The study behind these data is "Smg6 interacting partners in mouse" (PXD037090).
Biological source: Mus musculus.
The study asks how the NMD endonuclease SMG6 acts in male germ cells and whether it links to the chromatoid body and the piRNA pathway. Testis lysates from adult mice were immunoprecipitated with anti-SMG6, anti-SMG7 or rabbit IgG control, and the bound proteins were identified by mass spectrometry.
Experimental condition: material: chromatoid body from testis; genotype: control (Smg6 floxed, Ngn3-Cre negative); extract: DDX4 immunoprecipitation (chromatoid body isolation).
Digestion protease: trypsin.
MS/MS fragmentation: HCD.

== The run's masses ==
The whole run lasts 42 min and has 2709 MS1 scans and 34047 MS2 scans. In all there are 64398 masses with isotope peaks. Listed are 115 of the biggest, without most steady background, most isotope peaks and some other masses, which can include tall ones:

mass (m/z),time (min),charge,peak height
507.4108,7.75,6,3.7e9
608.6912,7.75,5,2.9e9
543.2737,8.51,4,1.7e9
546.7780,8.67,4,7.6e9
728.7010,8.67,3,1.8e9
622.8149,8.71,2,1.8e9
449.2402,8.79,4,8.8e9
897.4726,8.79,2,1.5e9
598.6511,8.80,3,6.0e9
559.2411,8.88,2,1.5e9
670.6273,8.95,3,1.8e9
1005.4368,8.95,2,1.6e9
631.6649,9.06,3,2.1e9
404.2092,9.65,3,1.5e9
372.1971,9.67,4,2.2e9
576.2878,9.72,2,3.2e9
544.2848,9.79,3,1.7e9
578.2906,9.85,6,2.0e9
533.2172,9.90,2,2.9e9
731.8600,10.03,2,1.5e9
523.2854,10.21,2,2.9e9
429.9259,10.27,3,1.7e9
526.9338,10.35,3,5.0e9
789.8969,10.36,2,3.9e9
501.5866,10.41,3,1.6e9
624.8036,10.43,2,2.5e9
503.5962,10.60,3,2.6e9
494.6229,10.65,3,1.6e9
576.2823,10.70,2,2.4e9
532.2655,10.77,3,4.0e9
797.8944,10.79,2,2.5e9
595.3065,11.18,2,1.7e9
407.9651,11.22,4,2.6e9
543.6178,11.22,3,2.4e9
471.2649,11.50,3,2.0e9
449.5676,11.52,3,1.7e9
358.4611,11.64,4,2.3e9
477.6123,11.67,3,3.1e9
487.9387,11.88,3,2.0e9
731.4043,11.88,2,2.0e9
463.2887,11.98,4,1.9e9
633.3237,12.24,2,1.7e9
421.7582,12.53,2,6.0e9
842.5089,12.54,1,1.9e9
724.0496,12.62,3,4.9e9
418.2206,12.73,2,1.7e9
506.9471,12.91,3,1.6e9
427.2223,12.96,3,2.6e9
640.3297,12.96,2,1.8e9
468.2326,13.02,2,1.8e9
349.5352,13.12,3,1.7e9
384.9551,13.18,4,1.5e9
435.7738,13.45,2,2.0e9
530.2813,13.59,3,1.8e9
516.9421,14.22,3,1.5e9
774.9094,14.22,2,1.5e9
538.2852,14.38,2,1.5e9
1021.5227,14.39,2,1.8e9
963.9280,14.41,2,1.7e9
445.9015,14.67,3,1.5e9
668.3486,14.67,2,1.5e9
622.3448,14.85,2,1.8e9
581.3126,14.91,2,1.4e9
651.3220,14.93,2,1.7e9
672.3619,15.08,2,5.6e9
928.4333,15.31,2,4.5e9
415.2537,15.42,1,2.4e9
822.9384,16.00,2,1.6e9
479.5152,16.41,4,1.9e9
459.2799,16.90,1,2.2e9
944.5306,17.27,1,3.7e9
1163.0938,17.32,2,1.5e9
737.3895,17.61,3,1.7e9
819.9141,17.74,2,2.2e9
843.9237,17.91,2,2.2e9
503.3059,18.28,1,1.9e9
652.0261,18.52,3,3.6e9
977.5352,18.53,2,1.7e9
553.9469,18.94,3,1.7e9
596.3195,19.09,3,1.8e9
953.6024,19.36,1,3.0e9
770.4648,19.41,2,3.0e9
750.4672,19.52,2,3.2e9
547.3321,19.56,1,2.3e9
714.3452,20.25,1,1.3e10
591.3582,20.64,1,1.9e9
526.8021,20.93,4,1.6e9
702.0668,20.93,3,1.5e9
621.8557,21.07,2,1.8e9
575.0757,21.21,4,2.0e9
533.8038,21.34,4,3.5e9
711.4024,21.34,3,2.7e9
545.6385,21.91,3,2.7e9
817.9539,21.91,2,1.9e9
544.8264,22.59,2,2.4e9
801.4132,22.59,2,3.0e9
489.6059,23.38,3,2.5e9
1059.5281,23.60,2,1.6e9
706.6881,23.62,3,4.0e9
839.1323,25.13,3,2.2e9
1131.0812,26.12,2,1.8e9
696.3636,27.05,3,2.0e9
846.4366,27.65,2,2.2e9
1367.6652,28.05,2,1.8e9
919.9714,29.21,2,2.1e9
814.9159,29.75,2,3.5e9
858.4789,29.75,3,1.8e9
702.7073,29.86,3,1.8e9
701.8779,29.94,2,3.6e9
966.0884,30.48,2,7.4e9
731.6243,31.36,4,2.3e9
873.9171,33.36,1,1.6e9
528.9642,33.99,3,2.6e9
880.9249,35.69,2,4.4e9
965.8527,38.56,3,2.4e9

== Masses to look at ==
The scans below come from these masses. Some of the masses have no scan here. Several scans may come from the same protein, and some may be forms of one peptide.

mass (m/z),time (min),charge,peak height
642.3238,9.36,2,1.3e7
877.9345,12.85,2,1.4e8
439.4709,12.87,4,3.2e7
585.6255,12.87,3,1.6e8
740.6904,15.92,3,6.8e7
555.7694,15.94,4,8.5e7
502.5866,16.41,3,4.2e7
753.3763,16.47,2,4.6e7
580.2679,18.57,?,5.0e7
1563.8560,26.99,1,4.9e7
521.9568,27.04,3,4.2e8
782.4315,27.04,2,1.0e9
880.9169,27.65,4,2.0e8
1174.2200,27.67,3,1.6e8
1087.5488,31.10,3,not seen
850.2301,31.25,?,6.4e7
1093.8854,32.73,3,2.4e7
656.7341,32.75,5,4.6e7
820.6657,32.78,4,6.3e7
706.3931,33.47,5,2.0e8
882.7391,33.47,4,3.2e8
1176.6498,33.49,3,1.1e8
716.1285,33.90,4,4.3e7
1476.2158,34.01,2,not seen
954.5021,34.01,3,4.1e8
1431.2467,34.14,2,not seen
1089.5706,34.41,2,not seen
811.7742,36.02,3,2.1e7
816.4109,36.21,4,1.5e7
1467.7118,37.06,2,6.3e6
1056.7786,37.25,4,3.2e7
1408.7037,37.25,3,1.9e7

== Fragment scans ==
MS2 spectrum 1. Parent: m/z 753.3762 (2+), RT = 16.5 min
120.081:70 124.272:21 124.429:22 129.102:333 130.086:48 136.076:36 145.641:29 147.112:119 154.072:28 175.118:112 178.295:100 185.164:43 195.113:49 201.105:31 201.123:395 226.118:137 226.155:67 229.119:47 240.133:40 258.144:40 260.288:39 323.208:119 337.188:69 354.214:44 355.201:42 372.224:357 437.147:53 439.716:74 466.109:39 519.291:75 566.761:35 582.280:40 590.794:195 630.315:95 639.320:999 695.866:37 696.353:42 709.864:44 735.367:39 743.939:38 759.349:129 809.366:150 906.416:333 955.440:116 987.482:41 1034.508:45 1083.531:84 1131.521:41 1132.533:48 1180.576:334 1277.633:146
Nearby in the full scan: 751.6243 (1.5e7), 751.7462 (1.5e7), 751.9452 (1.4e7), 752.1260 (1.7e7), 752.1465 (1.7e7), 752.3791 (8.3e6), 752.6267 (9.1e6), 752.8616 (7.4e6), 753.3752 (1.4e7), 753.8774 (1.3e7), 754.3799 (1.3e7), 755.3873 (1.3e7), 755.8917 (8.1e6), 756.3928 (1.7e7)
Top hit: DLPPKFC(+57.02)EFPQK
ID confidence: almost certain
Peak labels: y1+ 147.112, y3+ 372.224, y4+ 519.291, y7+ 955.440, y8+ 1083.531, y9+ 1180.576, y9++ 590.794, y10+ 1277.633, y10++ 639.320, y11++ 695.866, b2+ 229.119, y1-H2O+ 129.102, y1-NH3+ 130.086, y2-NH3+ 258.144, y3-H2O+ 354.214, y3-NH3+ 355.201, y9-NH3++ 582.280, a2+ 201.123, internal-PP 195.113, internal-PQ 226.118, internal-PK 226.155, internal-PPK 323.208, internal-FC(+57.02)E 437.147, internal-PPKFC(+57.02)E 759.349, internal-PKFC(+57.02)EF 809.366, imm(F) 120.081

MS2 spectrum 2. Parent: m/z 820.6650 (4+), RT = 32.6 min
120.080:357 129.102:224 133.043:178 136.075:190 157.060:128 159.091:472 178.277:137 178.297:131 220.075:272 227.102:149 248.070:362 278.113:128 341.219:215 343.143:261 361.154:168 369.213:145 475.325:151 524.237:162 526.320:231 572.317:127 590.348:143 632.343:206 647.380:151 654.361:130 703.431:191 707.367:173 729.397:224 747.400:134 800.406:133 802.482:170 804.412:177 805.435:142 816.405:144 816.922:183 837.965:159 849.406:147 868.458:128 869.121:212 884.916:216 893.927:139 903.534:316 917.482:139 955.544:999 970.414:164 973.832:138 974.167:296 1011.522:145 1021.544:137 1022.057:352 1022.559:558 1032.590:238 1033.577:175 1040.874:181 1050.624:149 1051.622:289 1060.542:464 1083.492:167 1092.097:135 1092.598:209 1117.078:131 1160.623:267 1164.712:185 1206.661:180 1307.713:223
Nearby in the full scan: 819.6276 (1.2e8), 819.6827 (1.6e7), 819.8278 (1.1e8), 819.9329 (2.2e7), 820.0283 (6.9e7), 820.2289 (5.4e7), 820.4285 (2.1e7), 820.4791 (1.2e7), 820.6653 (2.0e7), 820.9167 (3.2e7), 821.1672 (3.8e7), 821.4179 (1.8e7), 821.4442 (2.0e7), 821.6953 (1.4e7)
Top hit: C(+57.02)SLSDIPHHIPEEVTAWFQETVLDKSLK
ID confidence: highly likely
Peak labels: y4+ 475.325, y5+ 590.348, y6+ 703.431, y8+ 903.534, y9+ 1032.590, y11+ 1307.713, y11++ 654.361, y12++ 747.400, y18++ 1060.542, y18+++ 707.367, y19++ 1117.078, y25+++ 973.832, y26+++ 1011.522, b2+ 248.070, b3+ 361.154, b9++ 524.237, b16++ 893.927, y1-H2O+ 129.102, y10-NH3++ 572.317, b3-H2O+ 343.143, b15-H2O++ 849.406, b16-H2O++ 884.916, a1+ 133.043, a2+ 220.075, prec-NH3++++ 816.405, internal-PE 227.102, imm(F) 120.080, imm(W) 159.091, y25+++ 13C 974.167

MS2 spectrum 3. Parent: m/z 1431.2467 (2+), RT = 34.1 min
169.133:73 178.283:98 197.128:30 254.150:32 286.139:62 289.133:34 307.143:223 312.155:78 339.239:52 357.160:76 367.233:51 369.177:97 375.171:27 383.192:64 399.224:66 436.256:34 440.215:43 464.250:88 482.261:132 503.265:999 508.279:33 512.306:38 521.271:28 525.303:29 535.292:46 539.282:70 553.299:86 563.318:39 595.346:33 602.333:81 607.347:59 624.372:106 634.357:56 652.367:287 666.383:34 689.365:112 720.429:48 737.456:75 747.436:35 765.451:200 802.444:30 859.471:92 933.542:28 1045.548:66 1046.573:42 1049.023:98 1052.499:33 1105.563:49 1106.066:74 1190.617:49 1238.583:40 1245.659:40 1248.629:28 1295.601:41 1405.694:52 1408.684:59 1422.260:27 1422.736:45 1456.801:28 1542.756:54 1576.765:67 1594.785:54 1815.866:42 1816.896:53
Top hit: LGPVDAVLPALC(+57.02)LHC(+57.02)SLWGLSVPVC(+57.02)K
ID confidence: almost certain
Peak labels: y2+ 307.143, y4+ 503.265, y5+ 602.333, y6+ 689.365, y7+ 802.444, y8+ 859.471, y9+ 1045.548, y11+ 1245.659, y12+ 1405.694, y13+ 1542.756, y15+ 1815.866, y18++ 1049.023, y19++ 1105.563, y21++ 1190.617, b4+ 367.233, b5+ 482.261, b6+ 553.299, b7+ 652.367, b8+ 765.451, b10+ 933.542, b14+ 1456.801, y2-H2O+ 289.133, b5-H2O+ 464.250, b6-H2O+ 535.292, b7-H2O+ 634.357, b8-H2O+ 747.436, a4+ 339.239, a6+ 525.303, a7+ 624.372, a8+ 737.456, prec-NH3++ 1422.736, internal-PV-CO 169.133, internal-PV 197.128, internal-GPV 254.150, internal-VDA 286.139, internal-PVD 312.155, internal-PVC(+57.02) 357.160, internal-GPVD 369.177, internal-PVDA 383.192, internal-DAVL 399.224, internal-PVDAVL 595.346, y19++ 13C 1106.066

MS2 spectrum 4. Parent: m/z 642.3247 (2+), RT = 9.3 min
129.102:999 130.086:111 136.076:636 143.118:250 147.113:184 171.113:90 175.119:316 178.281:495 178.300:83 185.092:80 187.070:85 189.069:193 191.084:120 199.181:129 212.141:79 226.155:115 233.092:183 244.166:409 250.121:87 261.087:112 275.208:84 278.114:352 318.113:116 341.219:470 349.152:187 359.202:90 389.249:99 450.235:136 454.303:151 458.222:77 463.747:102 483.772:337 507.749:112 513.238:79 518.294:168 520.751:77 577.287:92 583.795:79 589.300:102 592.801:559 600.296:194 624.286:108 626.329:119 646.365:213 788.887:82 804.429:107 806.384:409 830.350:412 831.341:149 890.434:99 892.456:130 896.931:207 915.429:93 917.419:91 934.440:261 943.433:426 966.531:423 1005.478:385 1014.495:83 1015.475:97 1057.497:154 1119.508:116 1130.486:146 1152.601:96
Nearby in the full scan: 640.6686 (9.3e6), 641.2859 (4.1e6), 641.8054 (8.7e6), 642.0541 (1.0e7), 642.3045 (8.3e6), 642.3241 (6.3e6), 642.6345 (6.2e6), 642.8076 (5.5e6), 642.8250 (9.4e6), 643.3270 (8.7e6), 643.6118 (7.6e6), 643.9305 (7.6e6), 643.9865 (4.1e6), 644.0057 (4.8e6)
Top hit: MGEPSGRDLPPK
ID confidence: almost certain
Peak labels: y1+ 147.113, y2+ 244.166, y3+ 341.219, y4+ 454.303, y9+ 966.531, y9++ 483.772, y11+ 1152.601, b2+ 189.069, b3+ 318.113, b8+ 830.350, b9+ 943.433, b10++ 520.751, y1-H2O+ 129.102, y1-NH3+ 130.086, y2-H2O+ 226.155, internal-PSGRD 513.238, internal-PSGRDL 626.329

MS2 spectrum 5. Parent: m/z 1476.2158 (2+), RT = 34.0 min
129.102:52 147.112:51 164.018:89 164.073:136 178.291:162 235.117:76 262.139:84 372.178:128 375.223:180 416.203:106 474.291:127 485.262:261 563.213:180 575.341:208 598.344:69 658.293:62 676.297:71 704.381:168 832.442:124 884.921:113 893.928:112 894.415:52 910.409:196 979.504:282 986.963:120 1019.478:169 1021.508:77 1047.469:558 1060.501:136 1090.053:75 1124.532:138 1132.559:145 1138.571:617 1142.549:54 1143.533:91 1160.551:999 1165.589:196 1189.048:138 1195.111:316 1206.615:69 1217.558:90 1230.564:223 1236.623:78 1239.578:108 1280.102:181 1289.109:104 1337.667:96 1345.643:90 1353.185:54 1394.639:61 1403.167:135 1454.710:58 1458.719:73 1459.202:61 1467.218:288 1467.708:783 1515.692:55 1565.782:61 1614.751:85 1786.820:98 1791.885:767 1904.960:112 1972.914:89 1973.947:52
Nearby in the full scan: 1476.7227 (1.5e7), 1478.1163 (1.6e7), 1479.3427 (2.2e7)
Compared with scan 2, the neutral mass is about 328.21 Da lighter. Shared peaks include scan 2's b16++. Shifted by that mass: scan 2's y4+ to 147.112 (y1+ here), y5+ to 262.139 (y2+ here), y6+ to 375.223 (y3+ here), y9+ to 704.381 (y6+ here), y11+ to 979.504 (y8+ here).
Top hit: C(+57.02)SLSDIPHHIPEEVTAWFQETVLDK
ID confidence: almost certain
Peak labels: y1+ 147.112, y2+ 262.139, y3+ 375.223, y4+ 474.291, y5+ 575.341, y6+ 704.381, y7+ 832.442, y8+ 979.504, y9+ 1165.589, y10+ 1236.623, y11+ 1337.667, y13+ 1565.782, y15+ 1791.885, y16+ 1904.960, y17++ 1021.508, y18++ 1090.053, y19++ 1138.571, y20++ 1195.111, b5+ 563.213, b6+ 676.297, b8+ 910.409, b9+ 1047.469, b10+ 1160.551, b13+ 1515.692, b14+ 1614.751, b16+ 1786.820, b16++ 893.928, b17+ 1972.914, b17++ 986.963, b18++ 1060.501, b19++ 1124.532, b20++ 1189.048, b21++ 1239.578, b22++ 1289.109, b23++ 1345.643, b24++ 1403.167, y1-H2O+ 129.102, b6-H2O+ 658.293, b10-H2O+ 1142.549, b16-H2O++ 884.921, b21-H2O++ 1230.564, b22-H2O++ 1280.102, b24-NH3++ 1394.639, a9+ 1019.478, a10+ 1132.559, prec-H2O++ 1467.218, prec-NH3++ 1467.708, internal-PH 235.117, internal-PHH 372.178, internal-IPHH 485.262

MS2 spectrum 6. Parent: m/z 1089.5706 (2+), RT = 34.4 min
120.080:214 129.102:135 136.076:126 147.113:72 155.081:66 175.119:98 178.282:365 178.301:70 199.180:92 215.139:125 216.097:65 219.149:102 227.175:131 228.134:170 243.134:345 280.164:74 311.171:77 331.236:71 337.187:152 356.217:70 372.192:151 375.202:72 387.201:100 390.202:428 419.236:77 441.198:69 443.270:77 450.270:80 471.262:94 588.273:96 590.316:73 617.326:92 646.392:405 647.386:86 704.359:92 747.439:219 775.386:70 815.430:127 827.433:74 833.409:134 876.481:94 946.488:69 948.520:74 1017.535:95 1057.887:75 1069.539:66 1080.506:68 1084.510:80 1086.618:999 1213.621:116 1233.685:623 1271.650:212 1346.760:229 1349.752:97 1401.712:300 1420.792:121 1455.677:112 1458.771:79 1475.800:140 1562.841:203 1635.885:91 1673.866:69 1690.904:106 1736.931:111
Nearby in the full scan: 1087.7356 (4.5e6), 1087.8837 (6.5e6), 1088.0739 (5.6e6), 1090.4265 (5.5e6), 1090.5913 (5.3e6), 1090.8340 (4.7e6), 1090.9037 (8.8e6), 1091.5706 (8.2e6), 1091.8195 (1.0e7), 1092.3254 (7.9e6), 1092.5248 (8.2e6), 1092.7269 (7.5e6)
Top hit: LIIELYDDSVQINASINEK picked at isotope +1
ID confidence: about even
Peak labels: y1+ 147.113, y3+ 390.202, y5+ 590.316, y7+ 775.386, b2+ 227.175, y1-H2O+ 129.102, y3-H2O+ 372.192, b11-H2O+ 1271.650, a2+ 199.180, imm(Y) 136.076

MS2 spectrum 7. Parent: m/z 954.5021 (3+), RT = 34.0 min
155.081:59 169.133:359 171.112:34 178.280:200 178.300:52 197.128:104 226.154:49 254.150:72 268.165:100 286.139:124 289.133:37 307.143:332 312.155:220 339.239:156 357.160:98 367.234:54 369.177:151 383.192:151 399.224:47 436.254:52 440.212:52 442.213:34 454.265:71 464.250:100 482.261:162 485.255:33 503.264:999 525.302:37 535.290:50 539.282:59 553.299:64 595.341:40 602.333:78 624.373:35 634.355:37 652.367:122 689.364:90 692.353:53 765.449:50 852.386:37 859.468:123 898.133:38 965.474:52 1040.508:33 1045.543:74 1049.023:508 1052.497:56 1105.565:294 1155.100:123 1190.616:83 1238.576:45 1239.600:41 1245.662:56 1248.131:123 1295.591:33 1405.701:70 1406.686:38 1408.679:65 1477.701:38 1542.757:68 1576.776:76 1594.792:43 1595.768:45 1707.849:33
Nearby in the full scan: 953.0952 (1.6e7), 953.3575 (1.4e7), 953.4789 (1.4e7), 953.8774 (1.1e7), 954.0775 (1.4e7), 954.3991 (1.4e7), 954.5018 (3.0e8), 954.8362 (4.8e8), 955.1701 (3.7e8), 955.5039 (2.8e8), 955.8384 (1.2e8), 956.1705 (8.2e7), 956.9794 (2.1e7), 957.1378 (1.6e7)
The same neutral mass as scan 3, at another charge and at about the same time. Shared peaks include scan 3's y8+, y9+, y11+, y12+, y13+, y18++, y19++ and y21++.
Top hit: LGPVDAVLPALC(+57.02)LHC(+57.02)SLWGLSVPVC(+57.02)K
ID confidence: almost certain
Peak labels: y2+ 307.143, y4+ 503.264, y5+ 602.333, y6+ 689.364, y8+ 859.468, y9+ 1045.543, y11+ 1245.662, y12+ 1405.701, y13+ 1542.757, y18++ 1049.023, y19++ 1105.565, y20++ 1155.100, y21++ 1190.616, y22++ 1248.131, b2+ 171.112, b3+ 268.165, b4+ 367.234, b5+ 482.261, b6+ 553.299, b7+ 652.367, b8+ 765.449, y2-H2O+ 289.133, y4-H2O+ 485.255, y18-NH3++ 1040.508, b5-H2O+ 464.250, b6-H2O+ 535.290, b7-H2O+ 634.355, a4+ 339.239, a5+ 454.265, a6+ 525.302, a7+ 624.373, internal-GP 155.081, internal-PV-CO 169.133, internal-PV 197.128, internal-GPV 254.150, internal-VDA 286.139, internal-PVD 312.155, internal-PVC(+57.02) 357.160, internal-GPVD 369.177, internal-PVDA 383.192, internal-DAVL 399.224, internal-PALC(+57.02) 442.213, internal-PVDAVL 595.341, internal-PALC(+57.02)LH 692.353

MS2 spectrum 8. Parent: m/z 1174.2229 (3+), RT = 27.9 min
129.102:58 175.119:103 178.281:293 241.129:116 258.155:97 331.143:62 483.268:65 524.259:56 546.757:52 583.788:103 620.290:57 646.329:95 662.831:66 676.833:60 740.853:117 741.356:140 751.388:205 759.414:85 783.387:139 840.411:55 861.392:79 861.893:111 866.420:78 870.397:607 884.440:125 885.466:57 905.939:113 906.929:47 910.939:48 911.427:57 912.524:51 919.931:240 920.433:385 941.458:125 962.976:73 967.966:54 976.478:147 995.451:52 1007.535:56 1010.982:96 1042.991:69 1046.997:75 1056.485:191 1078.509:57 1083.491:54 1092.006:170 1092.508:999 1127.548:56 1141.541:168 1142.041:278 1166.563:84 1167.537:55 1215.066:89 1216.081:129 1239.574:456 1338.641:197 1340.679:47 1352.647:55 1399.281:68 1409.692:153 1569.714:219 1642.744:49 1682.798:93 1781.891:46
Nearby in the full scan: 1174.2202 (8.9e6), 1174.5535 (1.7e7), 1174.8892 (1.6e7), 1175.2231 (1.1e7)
Top hit: TRPQYHTGPQWQSGDVIC(+57.02)AVFPEDNLWYR
ID confidence: almost certain
Peak labels: y1+ 175.119, y3+ 524.259, y5+ 751.388, y6+ 866.420, y7+ 995.451, y8+ 1092.508, y8++ 546.757, y9+ 1239.574, y9++ 620.290, y10+ 1338.641, y11+ 1409.692, y12+ 1569.714, y13+ 1682.798, b2+ 258.155, b4+ 483.268, b5+ 646.329, b6+ 783.387, b7+ 884.440, b8+ 941.458, b10+ 1166.563, b10++ 583.788, b11+ 1352.647, b11++ 676.833, b12++ 740.853, b15++ 870.397, b16++ 919.931, b17++ 976.478, b18++ 1056.485, b19++ 1092.006, b20++ 1141.541, b21++ 1215.066, b2-NH3+ 241.129, b15-H2O++ 861.392, b15-NH3++ 861.893, b16-NH3++ 911.427, b17-NH3++ 967.966, b19-NH3++ 1083.491, internal-C(+57.02)AV 331.143, b12++ 13C 741.356, b16++ 13C 920.433, b20++ 13C 1142.041

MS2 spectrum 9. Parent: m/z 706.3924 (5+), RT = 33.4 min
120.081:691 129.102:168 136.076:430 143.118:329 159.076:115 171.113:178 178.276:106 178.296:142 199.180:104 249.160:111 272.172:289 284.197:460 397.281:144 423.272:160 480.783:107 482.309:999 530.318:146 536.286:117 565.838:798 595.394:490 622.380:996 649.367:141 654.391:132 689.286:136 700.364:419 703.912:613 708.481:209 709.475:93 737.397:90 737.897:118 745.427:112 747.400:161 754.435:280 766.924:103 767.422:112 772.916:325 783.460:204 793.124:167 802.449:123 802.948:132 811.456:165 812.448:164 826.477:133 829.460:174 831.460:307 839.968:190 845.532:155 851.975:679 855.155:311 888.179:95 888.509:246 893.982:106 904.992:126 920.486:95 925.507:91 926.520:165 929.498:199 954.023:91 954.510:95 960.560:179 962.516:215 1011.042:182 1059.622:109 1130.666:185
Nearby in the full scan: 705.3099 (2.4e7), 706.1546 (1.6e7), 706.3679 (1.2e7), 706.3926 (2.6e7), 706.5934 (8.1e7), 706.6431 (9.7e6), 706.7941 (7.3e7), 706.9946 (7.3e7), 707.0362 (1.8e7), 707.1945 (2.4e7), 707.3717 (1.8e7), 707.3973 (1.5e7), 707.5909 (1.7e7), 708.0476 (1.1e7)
Top hit: GIIIEKEPSKVFFVDFGNTYIAVDHLLPIPR
ID confidence: almost certain
Peak labels: y2+ 272.172, y4+ 482.309, y5+ 595.394, y6+ 708.481, y7+ 845.532, y7++ 423.272, y8+ 960.560, y8++ 480.783, y9+ 1059.622, y9++ 530.318, y10+ 1130.666, y10++ 565.838, y11++ 622.380, y12++ 703.912, y13++ 754.435, y14++ 811.456, y15++ 839.968, b2+ 171.113, b3+ 284.197, b4+ 397.281, b7+ 783.460, b15++ 851.975, b16++ 925.507, b17++ 954.023, b18++ 1011.042, y13-H2O++ 745.427, y14-H2O++ 802.449, y14-NH3++ 802.948, y15-NH3++ 831.460, y16-NH3++ 904.992, a2+ 143.118, imm(F) 120.081, imm(Y) 136.076

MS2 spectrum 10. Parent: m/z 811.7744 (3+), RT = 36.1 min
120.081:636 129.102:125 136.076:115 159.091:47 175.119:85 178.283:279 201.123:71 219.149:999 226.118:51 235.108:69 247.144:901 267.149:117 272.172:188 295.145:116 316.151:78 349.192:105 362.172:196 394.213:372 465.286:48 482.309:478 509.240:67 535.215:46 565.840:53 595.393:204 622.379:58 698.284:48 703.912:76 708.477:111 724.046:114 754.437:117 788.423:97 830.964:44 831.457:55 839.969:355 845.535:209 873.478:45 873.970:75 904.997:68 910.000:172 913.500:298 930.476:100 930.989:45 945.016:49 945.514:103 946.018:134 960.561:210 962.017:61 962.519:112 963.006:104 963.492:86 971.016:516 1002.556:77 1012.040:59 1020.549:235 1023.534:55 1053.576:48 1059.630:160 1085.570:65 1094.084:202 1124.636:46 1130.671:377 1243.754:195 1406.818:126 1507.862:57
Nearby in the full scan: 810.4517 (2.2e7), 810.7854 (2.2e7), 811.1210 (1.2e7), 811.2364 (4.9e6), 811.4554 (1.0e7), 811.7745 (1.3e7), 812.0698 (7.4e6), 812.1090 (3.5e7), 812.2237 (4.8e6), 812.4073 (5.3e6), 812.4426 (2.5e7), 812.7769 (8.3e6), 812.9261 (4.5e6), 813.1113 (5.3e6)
Relative to scan 9, the neutral mass is about 1094.62 Da lighter. Shared peaks include scan 9's y8+, y9+, y10+, y10++, y11++, y12++, y13++ and y15++.
Top hit: VFFVDFGNTYIAVDHLLPIPR
ID confidence: highly likely
Peak labels: y1+ 175.119, y2+ 272.172, y4+ 482.309, y5+ 595.393, y6+ 708.477, y7+ 845.535, y8+ 960.561, y9+ 1059.630, y10+ 1130.671, y10++ 565.840, y11+ 1243.754, y11++ 622.379, y12+ 1406.818, y12++ 703.912, y13+ 1507.862, y13++ 754.437, y15++ 839.969, y16++ 913.500, y17++ 971.016, y18++ 1020.549, y19++ 1094.084, b2+ 247.144, b3+ 394.213, y4-NH3+ 465.286, y15-H2O++ 830.964, y15-NH3++ 831.457, y16-NH3++ 904.997, y17-H2O++ 962.017, y18-NH3++ 1012.040, y19-NH3++ 1085.570, a2+ 219.149, internal-FF-CO 267.149, internal-FF 295.145, internal-FVD 362.172, internal-FFVD 509.240, imm(F) 120.081, imm(Y) 136.076, y17-H2O++ 13C 962.519

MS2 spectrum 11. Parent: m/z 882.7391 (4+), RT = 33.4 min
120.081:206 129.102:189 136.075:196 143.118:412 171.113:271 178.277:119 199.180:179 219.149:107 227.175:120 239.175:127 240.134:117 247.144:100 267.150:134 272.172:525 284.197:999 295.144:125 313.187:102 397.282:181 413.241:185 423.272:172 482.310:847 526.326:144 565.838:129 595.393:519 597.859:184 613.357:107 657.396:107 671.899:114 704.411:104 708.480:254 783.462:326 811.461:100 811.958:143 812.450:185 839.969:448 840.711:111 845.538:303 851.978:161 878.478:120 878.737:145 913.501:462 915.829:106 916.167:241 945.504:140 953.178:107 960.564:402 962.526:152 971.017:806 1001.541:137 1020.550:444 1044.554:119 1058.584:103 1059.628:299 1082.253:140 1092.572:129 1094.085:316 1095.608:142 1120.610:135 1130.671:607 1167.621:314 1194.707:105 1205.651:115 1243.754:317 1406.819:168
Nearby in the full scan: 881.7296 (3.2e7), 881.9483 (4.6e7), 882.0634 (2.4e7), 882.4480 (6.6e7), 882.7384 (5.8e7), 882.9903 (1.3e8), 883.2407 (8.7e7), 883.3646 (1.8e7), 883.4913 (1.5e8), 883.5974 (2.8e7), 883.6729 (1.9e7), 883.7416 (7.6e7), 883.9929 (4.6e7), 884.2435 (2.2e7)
The same neutral mass as scan 9, in a different charge state and at about the same time. Shared peaks include that scan's y7+, y7++, y8+, y9+, y10+, y10++, y14++ and y15++.
Top hit: GIIIEKEPSKVFFVDFGNTYIAVDHLLPIPR
ID confidence: almost certain
Peak labels: y2+ 272.172, y4+ 482.310, y5+ 595.393, y6+ 708.480, y7+ 845.538, y7++ 423.272, y8+ 960.564, y9+ 1059.628, y10+ 1130.671, y10++ 565.838, y11+ 1243.754, y12+ 1406.819, y14++ 811.461, y15++ 839.969, y16++ 913.501, y17++ 971.017, y18++ 1020.550, y19++ 1094.085, y20++ 1167.621, y24+++ 915.829, y26+++ 1001.541, y27+++ 1044.554, y28+++ 1082.253, b2+ 171.113, b3+ 284.197, b4+ 397.282, b5+ 526.326, b7+ 783.462, b11+ 1194.707, b11++ 597.859, b15++ 851.978, b17-NH3++ 945.504, a2+ 143.118, prec-NH3++++ 878.478, internal-II-CO 199.180, internal-VF-CO 219.149, internal-II 227.175, internal-VF 247.144, internal-FF-CO 267.150, internal-FF 295.144, internal-PSK 313.187, imm(F) 120.081, imm(Y) 136.075, y14++ 13C 811.958, prec-NH3++++ 13C 878.737, y24+++ 13C 916.167

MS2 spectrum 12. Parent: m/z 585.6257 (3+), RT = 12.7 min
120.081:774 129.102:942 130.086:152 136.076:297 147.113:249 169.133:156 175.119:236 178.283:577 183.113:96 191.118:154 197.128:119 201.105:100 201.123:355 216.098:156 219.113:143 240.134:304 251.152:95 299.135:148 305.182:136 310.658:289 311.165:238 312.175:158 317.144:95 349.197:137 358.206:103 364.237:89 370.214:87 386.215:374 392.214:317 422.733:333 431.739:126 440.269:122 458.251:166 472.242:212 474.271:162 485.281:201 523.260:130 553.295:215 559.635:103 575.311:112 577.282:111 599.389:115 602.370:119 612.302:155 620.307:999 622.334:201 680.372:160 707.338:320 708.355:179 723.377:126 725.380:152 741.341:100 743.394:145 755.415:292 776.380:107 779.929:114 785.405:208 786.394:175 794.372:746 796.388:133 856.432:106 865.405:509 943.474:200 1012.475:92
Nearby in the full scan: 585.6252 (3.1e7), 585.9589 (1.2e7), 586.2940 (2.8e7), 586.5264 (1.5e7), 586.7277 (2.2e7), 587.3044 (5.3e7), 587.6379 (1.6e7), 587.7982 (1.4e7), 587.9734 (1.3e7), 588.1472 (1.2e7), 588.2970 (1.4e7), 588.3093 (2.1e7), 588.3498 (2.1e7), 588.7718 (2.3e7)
Top hit: EKKEDIFASSPMSGTK
ID confidence: almost certain
Peak labels: y1+ 147.113, y3+ 305.182, y4+ 392.214, y5+ 523.260, y6+ 620.307, y6++ 310.658, y7+ 707.338, y8+ 794.372, y9+ 865.405, y10+ 1012.475, b6+ 743.394, y1-H2O+ 129.102, y1-NH3+ 130.086, b2-H2O+ 240.134, b5-H2O+ 612.302, b6-H2O+ 725.380, internal-FA-CO 191.118, internal-FA 219.113, imm(F) 120.081

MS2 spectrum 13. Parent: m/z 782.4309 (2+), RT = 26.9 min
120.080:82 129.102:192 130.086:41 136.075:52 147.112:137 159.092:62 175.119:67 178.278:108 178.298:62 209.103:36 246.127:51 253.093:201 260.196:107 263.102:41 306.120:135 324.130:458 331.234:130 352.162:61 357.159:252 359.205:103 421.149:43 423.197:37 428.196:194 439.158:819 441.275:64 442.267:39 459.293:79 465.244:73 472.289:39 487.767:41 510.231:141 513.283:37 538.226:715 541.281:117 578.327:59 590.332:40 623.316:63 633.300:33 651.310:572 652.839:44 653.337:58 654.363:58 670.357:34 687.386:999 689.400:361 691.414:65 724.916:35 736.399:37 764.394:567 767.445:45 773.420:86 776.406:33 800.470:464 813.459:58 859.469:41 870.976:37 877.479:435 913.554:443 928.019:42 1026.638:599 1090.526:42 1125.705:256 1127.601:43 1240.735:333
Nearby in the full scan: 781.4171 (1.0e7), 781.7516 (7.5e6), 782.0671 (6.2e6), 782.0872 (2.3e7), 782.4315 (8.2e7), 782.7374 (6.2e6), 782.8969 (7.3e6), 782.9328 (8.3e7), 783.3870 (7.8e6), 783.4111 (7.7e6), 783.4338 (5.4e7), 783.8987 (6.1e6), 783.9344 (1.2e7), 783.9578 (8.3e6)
Top hit: DAHDVLLLPMQALK
ID confidence: almost certain
Peak labels: y1+ 147.112, y2+ 260.196, y3+ 331.234, y4+ 459.293, y5+ 590.332, y6+ 687.386, y7+ 800.470, y8+ 913.554, y9+ 1026.638, y10+ 1125.705, y11+ 1240.735, y12++ 689.400, y13++ 724.916, b3+ 324.130, b4+ 439.158, b5+ 538.226, b6+ 651.310, b7+ 764.394, b8+ 877.479, b9++ 487.767, b12++ 652.839, y1-H2O+ 129.102, y1-NH3+ 130.086, y4-NH3+ 442.267, y6-NH3+ 670.357, b3-H2O+ 306.120, b4-H2O+ 421.149, b6-H2O+ 633.300, b8-H2O+ 859.469, a5+ 510.231, a6+ 623.316, a7+ 736.399, prec-H2O++ 773.420, internal-AH 209.103, internal-HD 253.093, internal-HDV 352.162, internal-PMQ 357.159, internal-AHDV 423.197, internal-PMQA 428.196, internal-HDVL 465.244, internal-PMQAL 541.281, b12++ 13C 653.337
Apparently also in the isolation window: FDVQLKDLEKWQNNLLPSR, 3+, precursor 781.75. Ions: y1+ 175.119, b2+ 263.102, y3+ 359.205, y4+ 472.289, y7+ 813.459, y9+ 1127.601

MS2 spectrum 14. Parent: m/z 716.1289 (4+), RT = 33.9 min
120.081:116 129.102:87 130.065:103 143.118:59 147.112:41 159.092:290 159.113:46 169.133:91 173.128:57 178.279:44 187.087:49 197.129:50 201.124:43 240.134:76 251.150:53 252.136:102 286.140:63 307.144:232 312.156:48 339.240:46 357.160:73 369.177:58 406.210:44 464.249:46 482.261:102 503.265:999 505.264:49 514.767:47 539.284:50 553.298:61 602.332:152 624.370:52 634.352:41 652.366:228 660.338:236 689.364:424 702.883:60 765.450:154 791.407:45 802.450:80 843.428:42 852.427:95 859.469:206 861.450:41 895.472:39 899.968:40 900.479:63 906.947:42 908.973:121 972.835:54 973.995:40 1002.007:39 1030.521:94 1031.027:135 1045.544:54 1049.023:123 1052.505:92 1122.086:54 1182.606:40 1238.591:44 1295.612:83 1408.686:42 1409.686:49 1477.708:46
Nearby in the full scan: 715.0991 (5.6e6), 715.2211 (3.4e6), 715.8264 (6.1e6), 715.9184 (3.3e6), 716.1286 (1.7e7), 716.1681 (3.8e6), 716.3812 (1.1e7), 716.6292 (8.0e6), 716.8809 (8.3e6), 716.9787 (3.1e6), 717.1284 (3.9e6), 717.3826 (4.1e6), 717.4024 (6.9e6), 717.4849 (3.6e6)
The same neutral mass as scan 7, in a different charge state and at about the same time. Shared peaks include that scan's b8+, y2+, y4+, y5+, y6+, y8+, y9+ and y18++.
Top hit: LGPVDAVLPALC(+57.02)LHC(+57.02)SLWGLSVPVC(+57.02)K
ID confidence: almost certain
Peak labels: y1+ 147.112, y2+ 307.144, y3+ 406.210, y4+ 503.265, y4++ 252.136, y5+ 602.332, y6+ 689.364, y7+ 802.450, y8+ 859.469, y9+ 1045.544, y18++ 1049.023, b5+ 482.261, b6+ 553.298, b7+ 652.366, b8+ 765.450, b16++ 852.427, b17++ 908.973, b18++ 1002.007, b19++ 1030.521, y1-H2O+ 129.102, y9-NH3++ 514.767, b5-H2O+ 464.249, b7-H2O+ 634.352, b16-H2O++ 843.428, b17-H2O++ 899.968, a2+ 143.118, a7+ 624.370, internal-PV-CO 169.133, internal-SL-CO 173.128, internal-PV 197.129, internal-SL 201.124, internal-LH 251.150, internal-VDA 286.140, internal-PVD 312.156, internal-PVC(+57.02) 357.160, internal-GPVD 369.177, imm(W) 159.092, b19++ 13C 1031.027

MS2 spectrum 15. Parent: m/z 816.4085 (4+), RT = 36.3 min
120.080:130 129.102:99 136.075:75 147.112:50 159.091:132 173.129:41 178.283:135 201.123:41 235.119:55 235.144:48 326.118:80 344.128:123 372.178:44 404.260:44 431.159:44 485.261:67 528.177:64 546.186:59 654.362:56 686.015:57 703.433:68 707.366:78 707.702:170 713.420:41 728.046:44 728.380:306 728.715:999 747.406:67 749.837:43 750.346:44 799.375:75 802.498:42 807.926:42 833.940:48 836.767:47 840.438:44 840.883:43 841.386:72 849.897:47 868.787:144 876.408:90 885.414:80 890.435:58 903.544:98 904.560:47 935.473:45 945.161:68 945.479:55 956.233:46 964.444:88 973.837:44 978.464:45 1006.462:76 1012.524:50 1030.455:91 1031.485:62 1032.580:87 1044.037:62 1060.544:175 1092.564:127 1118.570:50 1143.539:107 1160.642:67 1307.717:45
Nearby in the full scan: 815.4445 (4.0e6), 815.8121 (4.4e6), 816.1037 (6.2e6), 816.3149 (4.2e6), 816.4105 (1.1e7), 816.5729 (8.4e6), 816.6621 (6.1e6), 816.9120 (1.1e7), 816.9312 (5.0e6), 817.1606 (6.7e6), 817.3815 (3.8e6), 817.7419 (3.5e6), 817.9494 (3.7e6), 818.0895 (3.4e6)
Relative to scan 2, the neutral mass is about 17.03 Da lighter. The peaks in common include that scan's y8+, y9+, y11+, y11++, y12++, y18++, y18+++ and y25+++. Moved by the same mass, divided by the ion's charge: scan 2's b3+ to 344.128, b16++ to 885.414.
Top hit: C(+39.99)SLSDIPHHIPEEVTAWFQETVLDKSLK
ID confidence: more likely than not
Peak labels: y1+ 147.112, y6+ 703.433, y7+ 802.498, y8+ 903.544, y9+ 1032.580, y10+ 1160.642, y11+ 1307.717, y11++ 654.362, y12++ 747.406, y18++ 1060.544, y18+++ 707.366, y22+++ 868.787, y25+++ 973.837, b3+ 344.128, b4+ 431.159, b5+ 546.186, b9+ 1030.455, b10+ 1143.539, b13++ 749.837, b14++ 799.375, b15++ 849.897, b16++ 885.414, b17++ 978.464, y1-H2O+ 129.102, b3-H2O+ 326.118, b5-H2O+ 528.177, b15-H2O++ 840.883, b16-H2O++ 876.408, internal-SL-CO 173.129, internal-SL 201.123, internal-PH 235.119, internal-PHH 372.178, internal-IPHH 485.261, imm(F) 120.080, imm(W) 159.091, y18+++ 13C 707.702, b15-H2O++ 13C 841.386

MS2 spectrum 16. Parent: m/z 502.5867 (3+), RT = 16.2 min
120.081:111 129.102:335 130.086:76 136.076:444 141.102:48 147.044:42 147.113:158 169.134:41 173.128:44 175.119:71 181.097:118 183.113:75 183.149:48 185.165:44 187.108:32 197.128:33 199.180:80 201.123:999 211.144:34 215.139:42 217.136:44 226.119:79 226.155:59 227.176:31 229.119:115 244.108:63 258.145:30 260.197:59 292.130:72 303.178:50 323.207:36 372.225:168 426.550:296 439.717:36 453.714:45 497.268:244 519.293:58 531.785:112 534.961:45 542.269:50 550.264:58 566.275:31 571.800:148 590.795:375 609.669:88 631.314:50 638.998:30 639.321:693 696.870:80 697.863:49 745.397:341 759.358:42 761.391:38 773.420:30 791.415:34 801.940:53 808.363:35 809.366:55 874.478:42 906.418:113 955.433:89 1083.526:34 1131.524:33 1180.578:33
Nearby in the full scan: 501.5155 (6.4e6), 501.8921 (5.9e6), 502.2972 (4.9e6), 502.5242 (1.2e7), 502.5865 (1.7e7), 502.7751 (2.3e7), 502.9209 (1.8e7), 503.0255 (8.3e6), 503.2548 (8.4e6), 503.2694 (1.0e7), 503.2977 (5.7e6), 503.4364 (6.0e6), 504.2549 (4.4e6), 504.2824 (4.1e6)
The same neutral mass as scan 1, at another charge and at about the same time. Recurring here: that scan's y1+, y3+, y4+, y7+, y8+, y9+, y9++ and y10++.
Top hit: DLPPKFC(+57.02)EFPQK
ID confidence: almost certain
Peak labels: y1+ 147.113, y3+ 372.225, y4+ 519.293, y6+ 808.363, y7+ 955.433, y8+ 1083.526, y8++ 542.269, y9+ 1180.578, y9++ 590.795, y10++ 639.321, y10+++ 426.550, b2+ 229.119, y1-H2O+ 129.102, y1-NH3+ 130.086, y2-NH3+ 258.145, y5-NH3+ 631.314, a2+ 201.123, internal-LP-CO 183.149, internal-LP 211.144, internal-PQ 226.119, internal-PK 226.155, internal-PPK 323.207, internal-PKFC(+57.02)EF 809.366, imm(F) 120.081

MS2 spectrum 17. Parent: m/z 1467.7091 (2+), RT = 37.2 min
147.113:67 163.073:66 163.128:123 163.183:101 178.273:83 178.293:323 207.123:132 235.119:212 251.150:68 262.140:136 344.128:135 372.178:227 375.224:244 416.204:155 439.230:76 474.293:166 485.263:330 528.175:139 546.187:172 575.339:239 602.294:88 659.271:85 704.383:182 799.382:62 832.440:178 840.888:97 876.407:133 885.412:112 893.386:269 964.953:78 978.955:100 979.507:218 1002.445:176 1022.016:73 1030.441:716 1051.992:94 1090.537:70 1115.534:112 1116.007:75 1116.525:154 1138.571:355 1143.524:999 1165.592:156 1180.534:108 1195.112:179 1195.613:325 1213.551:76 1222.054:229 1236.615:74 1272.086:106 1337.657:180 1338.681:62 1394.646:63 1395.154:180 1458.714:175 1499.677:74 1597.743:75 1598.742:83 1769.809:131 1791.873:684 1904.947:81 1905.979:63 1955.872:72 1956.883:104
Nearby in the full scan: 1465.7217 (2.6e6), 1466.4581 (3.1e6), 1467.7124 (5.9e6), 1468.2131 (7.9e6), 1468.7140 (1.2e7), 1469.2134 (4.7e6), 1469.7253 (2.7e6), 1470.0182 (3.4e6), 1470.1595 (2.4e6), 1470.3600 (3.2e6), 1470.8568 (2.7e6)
Relative to scan 5, the neutral mass is about 17.01 Da lighter. Recurring here: that scan's y8+, y9+, y10+, y11+, y15+, y16+, y19++ and y20++. Moved by the same mass: scan 5's b5+ to 546.187, b6+ to 659.271, b8+ to 893.386, b9+ to 1030.441, b10+ to 1143.524.
Top hit: C(+39.99)SLSDIPHHIPEEVTAWFQETVLDK
ID confidence: more likely than not
Peak labels: y1+ 147.113, y2+ 262.140, y3+ 375.224, y4+ 474.293, y5+ 575.339, y6+ 704.383, y7+ 832.440, y8+ 979.507, y9+ 1165.592, y10+ 1236.615, y11+ 1337.657, y15+ 1791.873, y16+ 1904.947, y19++ 1138.571, y20++ 1195.112, b3+ 344.128, b5+ 546.187, b6+ 659.271, b8+ 893.386, b9+ 1030.441, b10+ 1143.524, b14+ 1597.743, b16+ 1769.809, b16++ 885.412, b17+ 1955.872, b18++ 1051.992, b19++ 1116.007, b20++ 1180.534, b24++ 1394.646, b5-H2O+ 528.175, b15-H2O++ 840.888, b16-H2O++ 876.407, b21-H2O++ 1222.054, b22-NH3++ 1272.086, a9+ 1002.445, a10+ 1115.534, prec-H2O++ 1458.714, internal-PH-CO 207.123, internal-PH 235.119, internal-HI 251.150, internal-PHH 372.178, internal-IPHH 485.263, y20++ 13C 1195.613, b24++ 13C 1395.154, b14+ 13C 1598.742, b17+ 13C 1956.883

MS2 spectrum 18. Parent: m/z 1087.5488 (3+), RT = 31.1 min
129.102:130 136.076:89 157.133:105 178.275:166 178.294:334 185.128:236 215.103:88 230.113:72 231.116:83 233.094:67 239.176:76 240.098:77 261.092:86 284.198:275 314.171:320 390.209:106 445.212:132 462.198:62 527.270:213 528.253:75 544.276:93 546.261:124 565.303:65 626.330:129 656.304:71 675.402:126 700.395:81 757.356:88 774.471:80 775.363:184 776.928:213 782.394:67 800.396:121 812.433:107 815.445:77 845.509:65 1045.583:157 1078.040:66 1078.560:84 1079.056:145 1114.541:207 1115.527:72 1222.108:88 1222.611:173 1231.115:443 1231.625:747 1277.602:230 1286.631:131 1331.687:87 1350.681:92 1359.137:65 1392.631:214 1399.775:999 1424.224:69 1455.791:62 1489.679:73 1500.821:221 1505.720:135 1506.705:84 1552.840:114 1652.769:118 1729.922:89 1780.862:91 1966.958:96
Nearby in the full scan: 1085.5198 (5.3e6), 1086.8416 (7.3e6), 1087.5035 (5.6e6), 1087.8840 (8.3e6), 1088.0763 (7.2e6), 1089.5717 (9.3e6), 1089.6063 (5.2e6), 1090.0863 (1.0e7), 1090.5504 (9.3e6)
Top hit: ALVMEQQPNGLLSVQFIDYGNMSVVHTNR
ID confidence: almost certain
Peak labels: y3+ 390.209, y4+ 527.270, y5+ 626.330, y7+ 812.433, y10+ 1114.541, y11+ 1277.602, y12+ 1392.631, y13+ 1505.720, y14+ 1652.769, y15+ 1780.862, y17+ 1966.958, y22++ 1231.115, b2+ 185.128, b3+ 284.198, b5+ 544.276, b7+ 800.396, y22-H2O++ 1222.108, y22-NH3++ 1222.611, y23-NH3++ 1286.631, y24-NH3++ 1350.681, b7-H2O+ 782.394, a2+ 157.133, imm(Y) 136.076, y22++ 13C 1231.625

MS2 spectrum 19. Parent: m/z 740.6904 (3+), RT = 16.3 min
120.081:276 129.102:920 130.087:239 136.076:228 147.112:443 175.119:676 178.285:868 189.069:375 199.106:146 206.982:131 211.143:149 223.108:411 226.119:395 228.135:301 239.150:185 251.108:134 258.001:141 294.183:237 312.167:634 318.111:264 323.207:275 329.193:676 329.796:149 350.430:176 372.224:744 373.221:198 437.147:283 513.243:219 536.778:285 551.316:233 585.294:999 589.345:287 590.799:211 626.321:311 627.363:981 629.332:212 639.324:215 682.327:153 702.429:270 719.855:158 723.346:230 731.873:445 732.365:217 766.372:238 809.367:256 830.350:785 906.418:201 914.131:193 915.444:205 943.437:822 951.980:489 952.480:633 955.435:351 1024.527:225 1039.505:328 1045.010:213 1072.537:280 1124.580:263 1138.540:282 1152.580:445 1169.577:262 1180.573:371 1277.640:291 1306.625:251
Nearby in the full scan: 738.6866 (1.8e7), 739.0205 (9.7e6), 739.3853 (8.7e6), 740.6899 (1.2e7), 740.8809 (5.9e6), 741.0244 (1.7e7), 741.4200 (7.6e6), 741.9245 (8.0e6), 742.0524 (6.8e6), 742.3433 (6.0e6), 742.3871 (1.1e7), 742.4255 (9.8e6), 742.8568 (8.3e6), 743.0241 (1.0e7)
Compared with scan 16, the neutral mass is about 714.31 Da heavier. Shared peaks include scan 16's y1+, y3+, y7+, y9+, y9++ and y10++. Shifted by that mass: scan 16's b2+ to 943.437 (b9+ here).
Top hit: MGEPSGRDLPPKFC(+57.02)EFPQK
ID confidence: almost certain
Peak labels: y1+ 147.112, y3+ 372.224, y7+ 955.435, y9+ 1180.573, y9++ 590.799, y10+ 1277.640, y10++ 639.324, y16++ 951.980, y18++ 1045.010, b2+ 189.069, b3+ 318.111, b8+ 830.350, b9+ 943.437, y1-H2O+ 129.102, y1-NH3+ 130.087, internal-PPK 323.207, internal-PKF 373.221, internal-FC(+57.02)E 437.147, internal-PSGRD 513.243, internal-PSGRDL 626.321, internal-PKFC(+57.02)EF 809.367, imm(F) 120.081, y16++ 13C 952.480

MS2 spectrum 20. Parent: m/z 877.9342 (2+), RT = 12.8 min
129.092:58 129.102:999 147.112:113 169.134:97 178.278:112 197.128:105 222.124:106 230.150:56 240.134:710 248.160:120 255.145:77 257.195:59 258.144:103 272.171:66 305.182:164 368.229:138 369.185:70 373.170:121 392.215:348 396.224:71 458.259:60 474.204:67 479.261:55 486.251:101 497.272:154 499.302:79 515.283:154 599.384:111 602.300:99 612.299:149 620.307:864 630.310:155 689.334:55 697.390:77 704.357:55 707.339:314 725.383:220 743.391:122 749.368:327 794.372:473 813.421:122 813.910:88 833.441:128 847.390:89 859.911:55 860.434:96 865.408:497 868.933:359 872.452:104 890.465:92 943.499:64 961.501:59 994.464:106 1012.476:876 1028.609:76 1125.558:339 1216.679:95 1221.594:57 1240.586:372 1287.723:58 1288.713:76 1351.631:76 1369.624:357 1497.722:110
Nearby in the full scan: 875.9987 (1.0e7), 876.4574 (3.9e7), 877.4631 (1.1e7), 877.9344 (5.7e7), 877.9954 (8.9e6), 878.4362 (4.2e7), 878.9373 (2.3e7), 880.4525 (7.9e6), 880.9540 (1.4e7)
The same neutral mass as scan 12, at another charge and at about the same time. The peaks in common include that scan's y1+, y3+, y4+, y6+, y7+, y8+, y9+ and y10+.
Top hit: EKKEDIFASSPMSGTK
ID confidence: almost certain
Peak labels: y1+ 147.112, y2+ 248.160, y3+ 305.182, y4+ 392.215, y6+ 620.307, y7+ 707.339, y8+ 794.372, y9+ 865.408, y10+ 1012.476, y11+ 1125.558, y12+ 1240.586, y13+ 1369.624, y14+ 1497.722, y14++ 749.368, y15++ 813.421, b2+ 258.144, b4+ 515.283, b5+ 630.310, b6+ 743.391, b7+ 890.465, b8+ 961.501, y1-H2O+ 129.102, y6-H2O+ 602.300, y7-H2O+ 689.334, y9-H2O+ 847.390, y10-H2O+ 994.464, y13-H2O+ 1351.631, b2-H2O+ 240.134, b3-H2O+ 368.229, b4-H2O+ 497.272, b5-H2O+ 612.299, b6-H2O+ 725.383, b7-H2O+ 872.452, b8-H2O+ 943.499, a2+ 230.150, prec-H2O++ 868.933, internal-KK 257.195, internal-KED 373.170, internal-PMSGT 474.204

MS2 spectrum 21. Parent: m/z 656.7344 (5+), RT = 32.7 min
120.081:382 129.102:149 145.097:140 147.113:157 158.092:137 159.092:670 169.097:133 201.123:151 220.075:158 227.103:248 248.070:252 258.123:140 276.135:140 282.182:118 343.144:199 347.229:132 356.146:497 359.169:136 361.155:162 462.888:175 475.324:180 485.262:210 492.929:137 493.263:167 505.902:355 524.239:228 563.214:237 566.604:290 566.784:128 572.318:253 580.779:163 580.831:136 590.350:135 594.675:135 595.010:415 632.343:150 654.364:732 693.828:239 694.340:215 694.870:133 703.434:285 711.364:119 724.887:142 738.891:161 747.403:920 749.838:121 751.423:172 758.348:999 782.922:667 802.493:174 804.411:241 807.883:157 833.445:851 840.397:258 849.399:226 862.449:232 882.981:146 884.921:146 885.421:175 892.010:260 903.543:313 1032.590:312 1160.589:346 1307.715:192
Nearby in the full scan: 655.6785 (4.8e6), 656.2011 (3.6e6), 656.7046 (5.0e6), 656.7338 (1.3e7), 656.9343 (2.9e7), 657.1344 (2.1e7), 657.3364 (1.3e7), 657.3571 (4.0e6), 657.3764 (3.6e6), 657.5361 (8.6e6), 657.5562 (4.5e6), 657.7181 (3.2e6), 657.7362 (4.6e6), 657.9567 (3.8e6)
The same neutral mass as scan 2, at another charge and at about the same time. Shared peaks include that scan's y4+, y5+, y6+, y8+, y9+, y11+, y11++ and y12++.
Top hit: C(+57.02)SLSDIPHHIPEEVTAWFQETVLDKSLK
ID confidence: almost certain
Peak labels: y1+ 147.113, y3+ 347.229, y4+ 475.324, y5+ 590.350, y6+ 703.434, y8+ 903.543, y9+ 1032.590, y10++ 580.831, y11+ 1307.715, y11++ 654.364, y12++ 747.403, y13++ 782.922, y14++ 833.445, y15++ 882.981, b2+ 248.070, b3+ 361.155, b5+ 563.214, b9++ 524.239, b10++ 580.779, b12++ 693.828, b12+++ 462.888, b13++ 758.348, b13+++ 505.902, b14++ 807.883, y1-H2O+ 129.102, y10-NH3++ 572.318, y12-NH3++ 738.891, b3-H2O+ 343.144, b15-H2O++ 849.399, b16-H2O++ 884.921, a2+ 220.075, internal-SL 201.123, internal-PE 227.103, internal-AW 258.123, internal-FQ 276.135, internal-PEE 356.146, internal-TAW 359.169, internal-IPHH 485.262, imm(F) 120.081, imm(W) 159.092, b16-H2O++ 13C 885.421

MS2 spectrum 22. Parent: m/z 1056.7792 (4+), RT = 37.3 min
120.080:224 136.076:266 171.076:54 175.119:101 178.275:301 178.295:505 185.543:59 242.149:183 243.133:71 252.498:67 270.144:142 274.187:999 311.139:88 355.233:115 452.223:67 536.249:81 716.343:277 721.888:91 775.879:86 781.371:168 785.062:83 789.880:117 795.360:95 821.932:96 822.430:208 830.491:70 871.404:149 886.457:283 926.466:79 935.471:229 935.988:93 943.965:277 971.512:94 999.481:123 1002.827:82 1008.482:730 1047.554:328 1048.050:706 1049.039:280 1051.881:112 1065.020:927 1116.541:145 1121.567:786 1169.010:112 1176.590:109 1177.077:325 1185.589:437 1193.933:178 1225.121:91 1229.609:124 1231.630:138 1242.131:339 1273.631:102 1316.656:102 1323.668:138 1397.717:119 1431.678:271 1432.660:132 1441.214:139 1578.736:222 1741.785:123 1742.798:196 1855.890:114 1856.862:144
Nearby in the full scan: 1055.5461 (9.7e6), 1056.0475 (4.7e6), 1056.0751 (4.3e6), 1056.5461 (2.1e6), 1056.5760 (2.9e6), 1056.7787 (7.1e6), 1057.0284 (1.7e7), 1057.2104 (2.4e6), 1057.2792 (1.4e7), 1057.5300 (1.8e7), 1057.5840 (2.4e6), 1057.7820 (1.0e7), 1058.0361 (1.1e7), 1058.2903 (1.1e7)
Top hit: TSVYVSHINDLSDFYIQLIEDEAEINNLSERLNDVR
ID confidence: highly likely
Peak labels: y1+ 175.119, y2+ 274.187, y12++ 721.888, y14++ 821.932, y15++ 886.457, y16++ 943.965, y17++ 1008.482, y18++ 1065.020, y19++ 1121.567, y20++ 1185.589, y21++ 1242.131, y22++ 1323.668, b10+ 1116.541, b11+ 1229.609, b12+ 1316.656, b13+ 1431.678, b13++ 716.343, b14+ 1578.736, b14++ 789.880, b15+ 1741.785, b15++ 871.404, y17-H2O++ 999.481, y20-H2O++ 1176.590, y20-NH3++ 1177.077, b2-H2O+ 171.076, b3-H2O+ 270.144, b14-NH3++ 781.371, internal-IQ 242.149, internal-IE 243.133, internal-FY 311.139, internal-IQL 355.233, internal-SHIN 452.223, imm(F) 120.080, imm(Y) 136.076, b15+ 13C 1742.798

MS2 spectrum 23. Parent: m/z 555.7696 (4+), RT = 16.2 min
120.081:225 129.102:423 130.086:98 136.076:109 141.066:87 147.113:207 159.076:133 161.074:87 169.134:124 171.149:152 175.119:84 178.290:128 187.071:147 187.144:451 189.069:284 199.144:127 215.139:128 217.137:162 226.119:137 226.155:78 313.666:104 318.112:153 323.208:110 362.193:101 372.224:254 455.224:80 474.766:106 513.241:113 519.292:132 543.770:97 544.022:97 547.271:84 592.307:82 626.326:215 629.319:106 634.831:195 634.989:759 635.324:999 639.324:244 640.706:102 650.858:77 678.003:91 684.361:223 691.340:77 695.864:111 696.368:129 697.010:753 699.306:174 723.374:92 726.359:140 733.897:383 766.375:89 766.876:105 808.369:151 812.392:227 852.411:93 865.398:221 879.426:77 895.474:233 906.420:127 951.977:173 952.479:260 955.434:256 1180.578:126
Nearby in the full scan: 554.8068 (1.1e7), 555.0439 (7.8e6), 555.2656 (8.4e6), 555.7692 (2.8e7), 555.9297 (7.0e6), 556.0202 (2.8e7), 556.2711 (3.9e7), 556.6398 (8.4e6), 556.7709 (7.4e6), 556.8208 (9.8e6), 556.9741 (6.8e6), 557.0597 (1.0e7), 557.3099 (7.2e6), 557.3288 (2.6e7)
Same neutral mass as scan 19, in a different charge state and at about the same time. Shared peaks include that scan's b2+, b3+, y1+, y3+, y7+, y9+, y10++ and y16++.
Top hit: MGEPSGRDLPPKFC(+57.02)EFPQK
ID confidence: almost certain
Peak labels: y1+ 147.113, y3+ 372.224, y4+ 519.292, y6+ 808.369, y7+ 955.434, y9+ 1180.578, y10++ 639.324, y11++ 695.864, y16++ 951.977, y16+++ 634.989, y17+++ 678.003, y18+++ 697.010, b2+ 189.069, b3+ 318.112, y1-H2O+ 129.102, y1-NH3+ 130.086, a2+ 161.074, internal-PPK 323.208, internal-PSGRD 513.241, internal-PSGRDL 626.326, imm(F) 120.081, y16+++ 13C 635.324, y11++ 13C 696.368, y16++ 13C 952.479

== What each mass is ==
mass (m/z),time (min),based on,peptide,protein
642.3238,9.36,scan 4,MGEPSGRDLPPK,Tdrd6
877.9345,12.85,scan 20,EKKEDIFASSPMSGTK,Tdrd6
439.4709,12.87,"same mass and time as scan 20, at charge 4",EKKEDIFASSPMSGTK,Tdrd6
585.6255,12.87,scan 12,EKKEDIFASSPMSGTK,Tdrd6
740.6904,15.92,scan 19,MGEPSGRDLPPKFC(+57.02)EFPQK,Tdrd6
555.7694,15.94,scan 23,MGEPSGRDLPPKFC(+57.02)EFPQK,Tdrd6
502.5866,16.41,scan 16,DLPPKFC(+57.02)EFPQK,Tdrd6
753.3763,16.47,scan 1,DLPPKFC(+57.02)EFPQK,Tdrd6
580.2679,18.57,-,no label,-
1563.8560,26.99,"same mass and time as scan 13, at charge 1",DAHDVLLLPMQALK,Tdrd6
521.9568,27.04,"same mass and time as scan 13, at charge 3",DAHDVLLLPMQALK,Tdrd6
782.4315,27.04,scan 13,DAHDVLLLPMQALK,Tdrd6
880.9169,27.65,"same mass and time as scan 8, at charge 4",TRPQYHTGPQWQSGDVIC(+57.02)AVFPEDNLWYR,Tdrd6
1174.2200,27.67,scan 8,TRPQYHTGPQWQSGDVIC(+57.02)AVFPEDNLWYR,Tdrd6
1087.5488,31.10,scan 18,ALVMEQQPNGLLSVQFIDYGNMSVVHTNR,Tdrd6
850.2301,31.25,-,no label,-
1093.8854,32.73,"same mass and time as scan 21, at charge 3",C(+57.02)SLSDIPHHIPEEVTAWFQETVLDKSLK,Tdrd6
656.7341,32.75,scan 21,C(+57.02)SLSDIPHHIPEEVTAWFQETVLDKSLK,Tdrd6
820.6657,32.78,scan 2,C(+57.02)SLSDIPHHIPEEVTAWFQETVLDKSLK,Tdrd6
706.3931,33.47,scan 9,GIIIEKEPSKVFFVDFGNTYIAVDHLLPIPR,Tdrd6
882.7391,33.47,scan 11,GIIIEKEPSKVFFVDFGNTYIAVDHLLPIPR,Tdrd6
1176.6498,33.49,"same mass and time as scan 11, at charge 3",GIIIEKEPSKVFFVDFGNTYIAVDHLLPIPR,Tdrd6
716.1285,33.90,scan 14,LGPVDAVLPALC(+57.02)LHC(+57.02)SLWGLSVPVC(+57.02)K,Tdrd6
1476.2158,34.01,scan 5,C(+57.02)SLSDIPHHIPEEVTAWFQETVLDK,Tdrd6
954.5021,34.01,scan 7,LGPVDAVLPALC(+57.02)LHC(+57.02)SLWGLSVPVC(+57.02)K,Tdrd6
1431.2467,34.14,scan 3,LGPVDAVLPALC(+57.02)LHC(+57.02)SLWGLSVPVC(+57.02)K,Tdrd6
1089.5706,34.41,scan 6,LIIELYDDSVQINASINEK picked at isotope +1 (only a guess),"Tdrd6, if the peptide is right"
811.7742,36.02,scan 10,VFFVDFGNTYIAVDHLLPIPR,Tdrd6
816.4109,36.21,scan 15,C(+39.99)SLSDIPHHIPEEVTAWFQETVLDKSLK (uncertain),"Tdrd6, if the peptide is right"
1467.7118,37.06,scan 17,C(+39.99)SLSDIPHHIPEEVTAWFQETVLDK (uncertain),"Tdrd6, if the peptide is right"
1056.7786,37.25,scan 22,TSVYVSHINDLSDFYIQLIEDEAEINNLSERLNDVR,Tdrd6
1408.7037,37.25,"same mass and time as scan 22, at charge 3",TSVYVSHINDLSDFYIQLIEDEAEINNLSERLNDVR,Tdrd6

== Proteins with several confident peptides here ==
- Scans 1, 2, 3, 4, 5, 7, 8, 9, 10, 11, 12, 13, 14, 16, 18, 19, 20, 21, 22 and 23: 13 peptides of Tudor domain-containing protein 6 (Tdrd6, P61407). These scans cover residues 1057-1129, 1262-1277, 1287-1305, 1313-1406 and 1410-1435 of its 2134 residues. Scans 6, 15 and 17 may belong here too.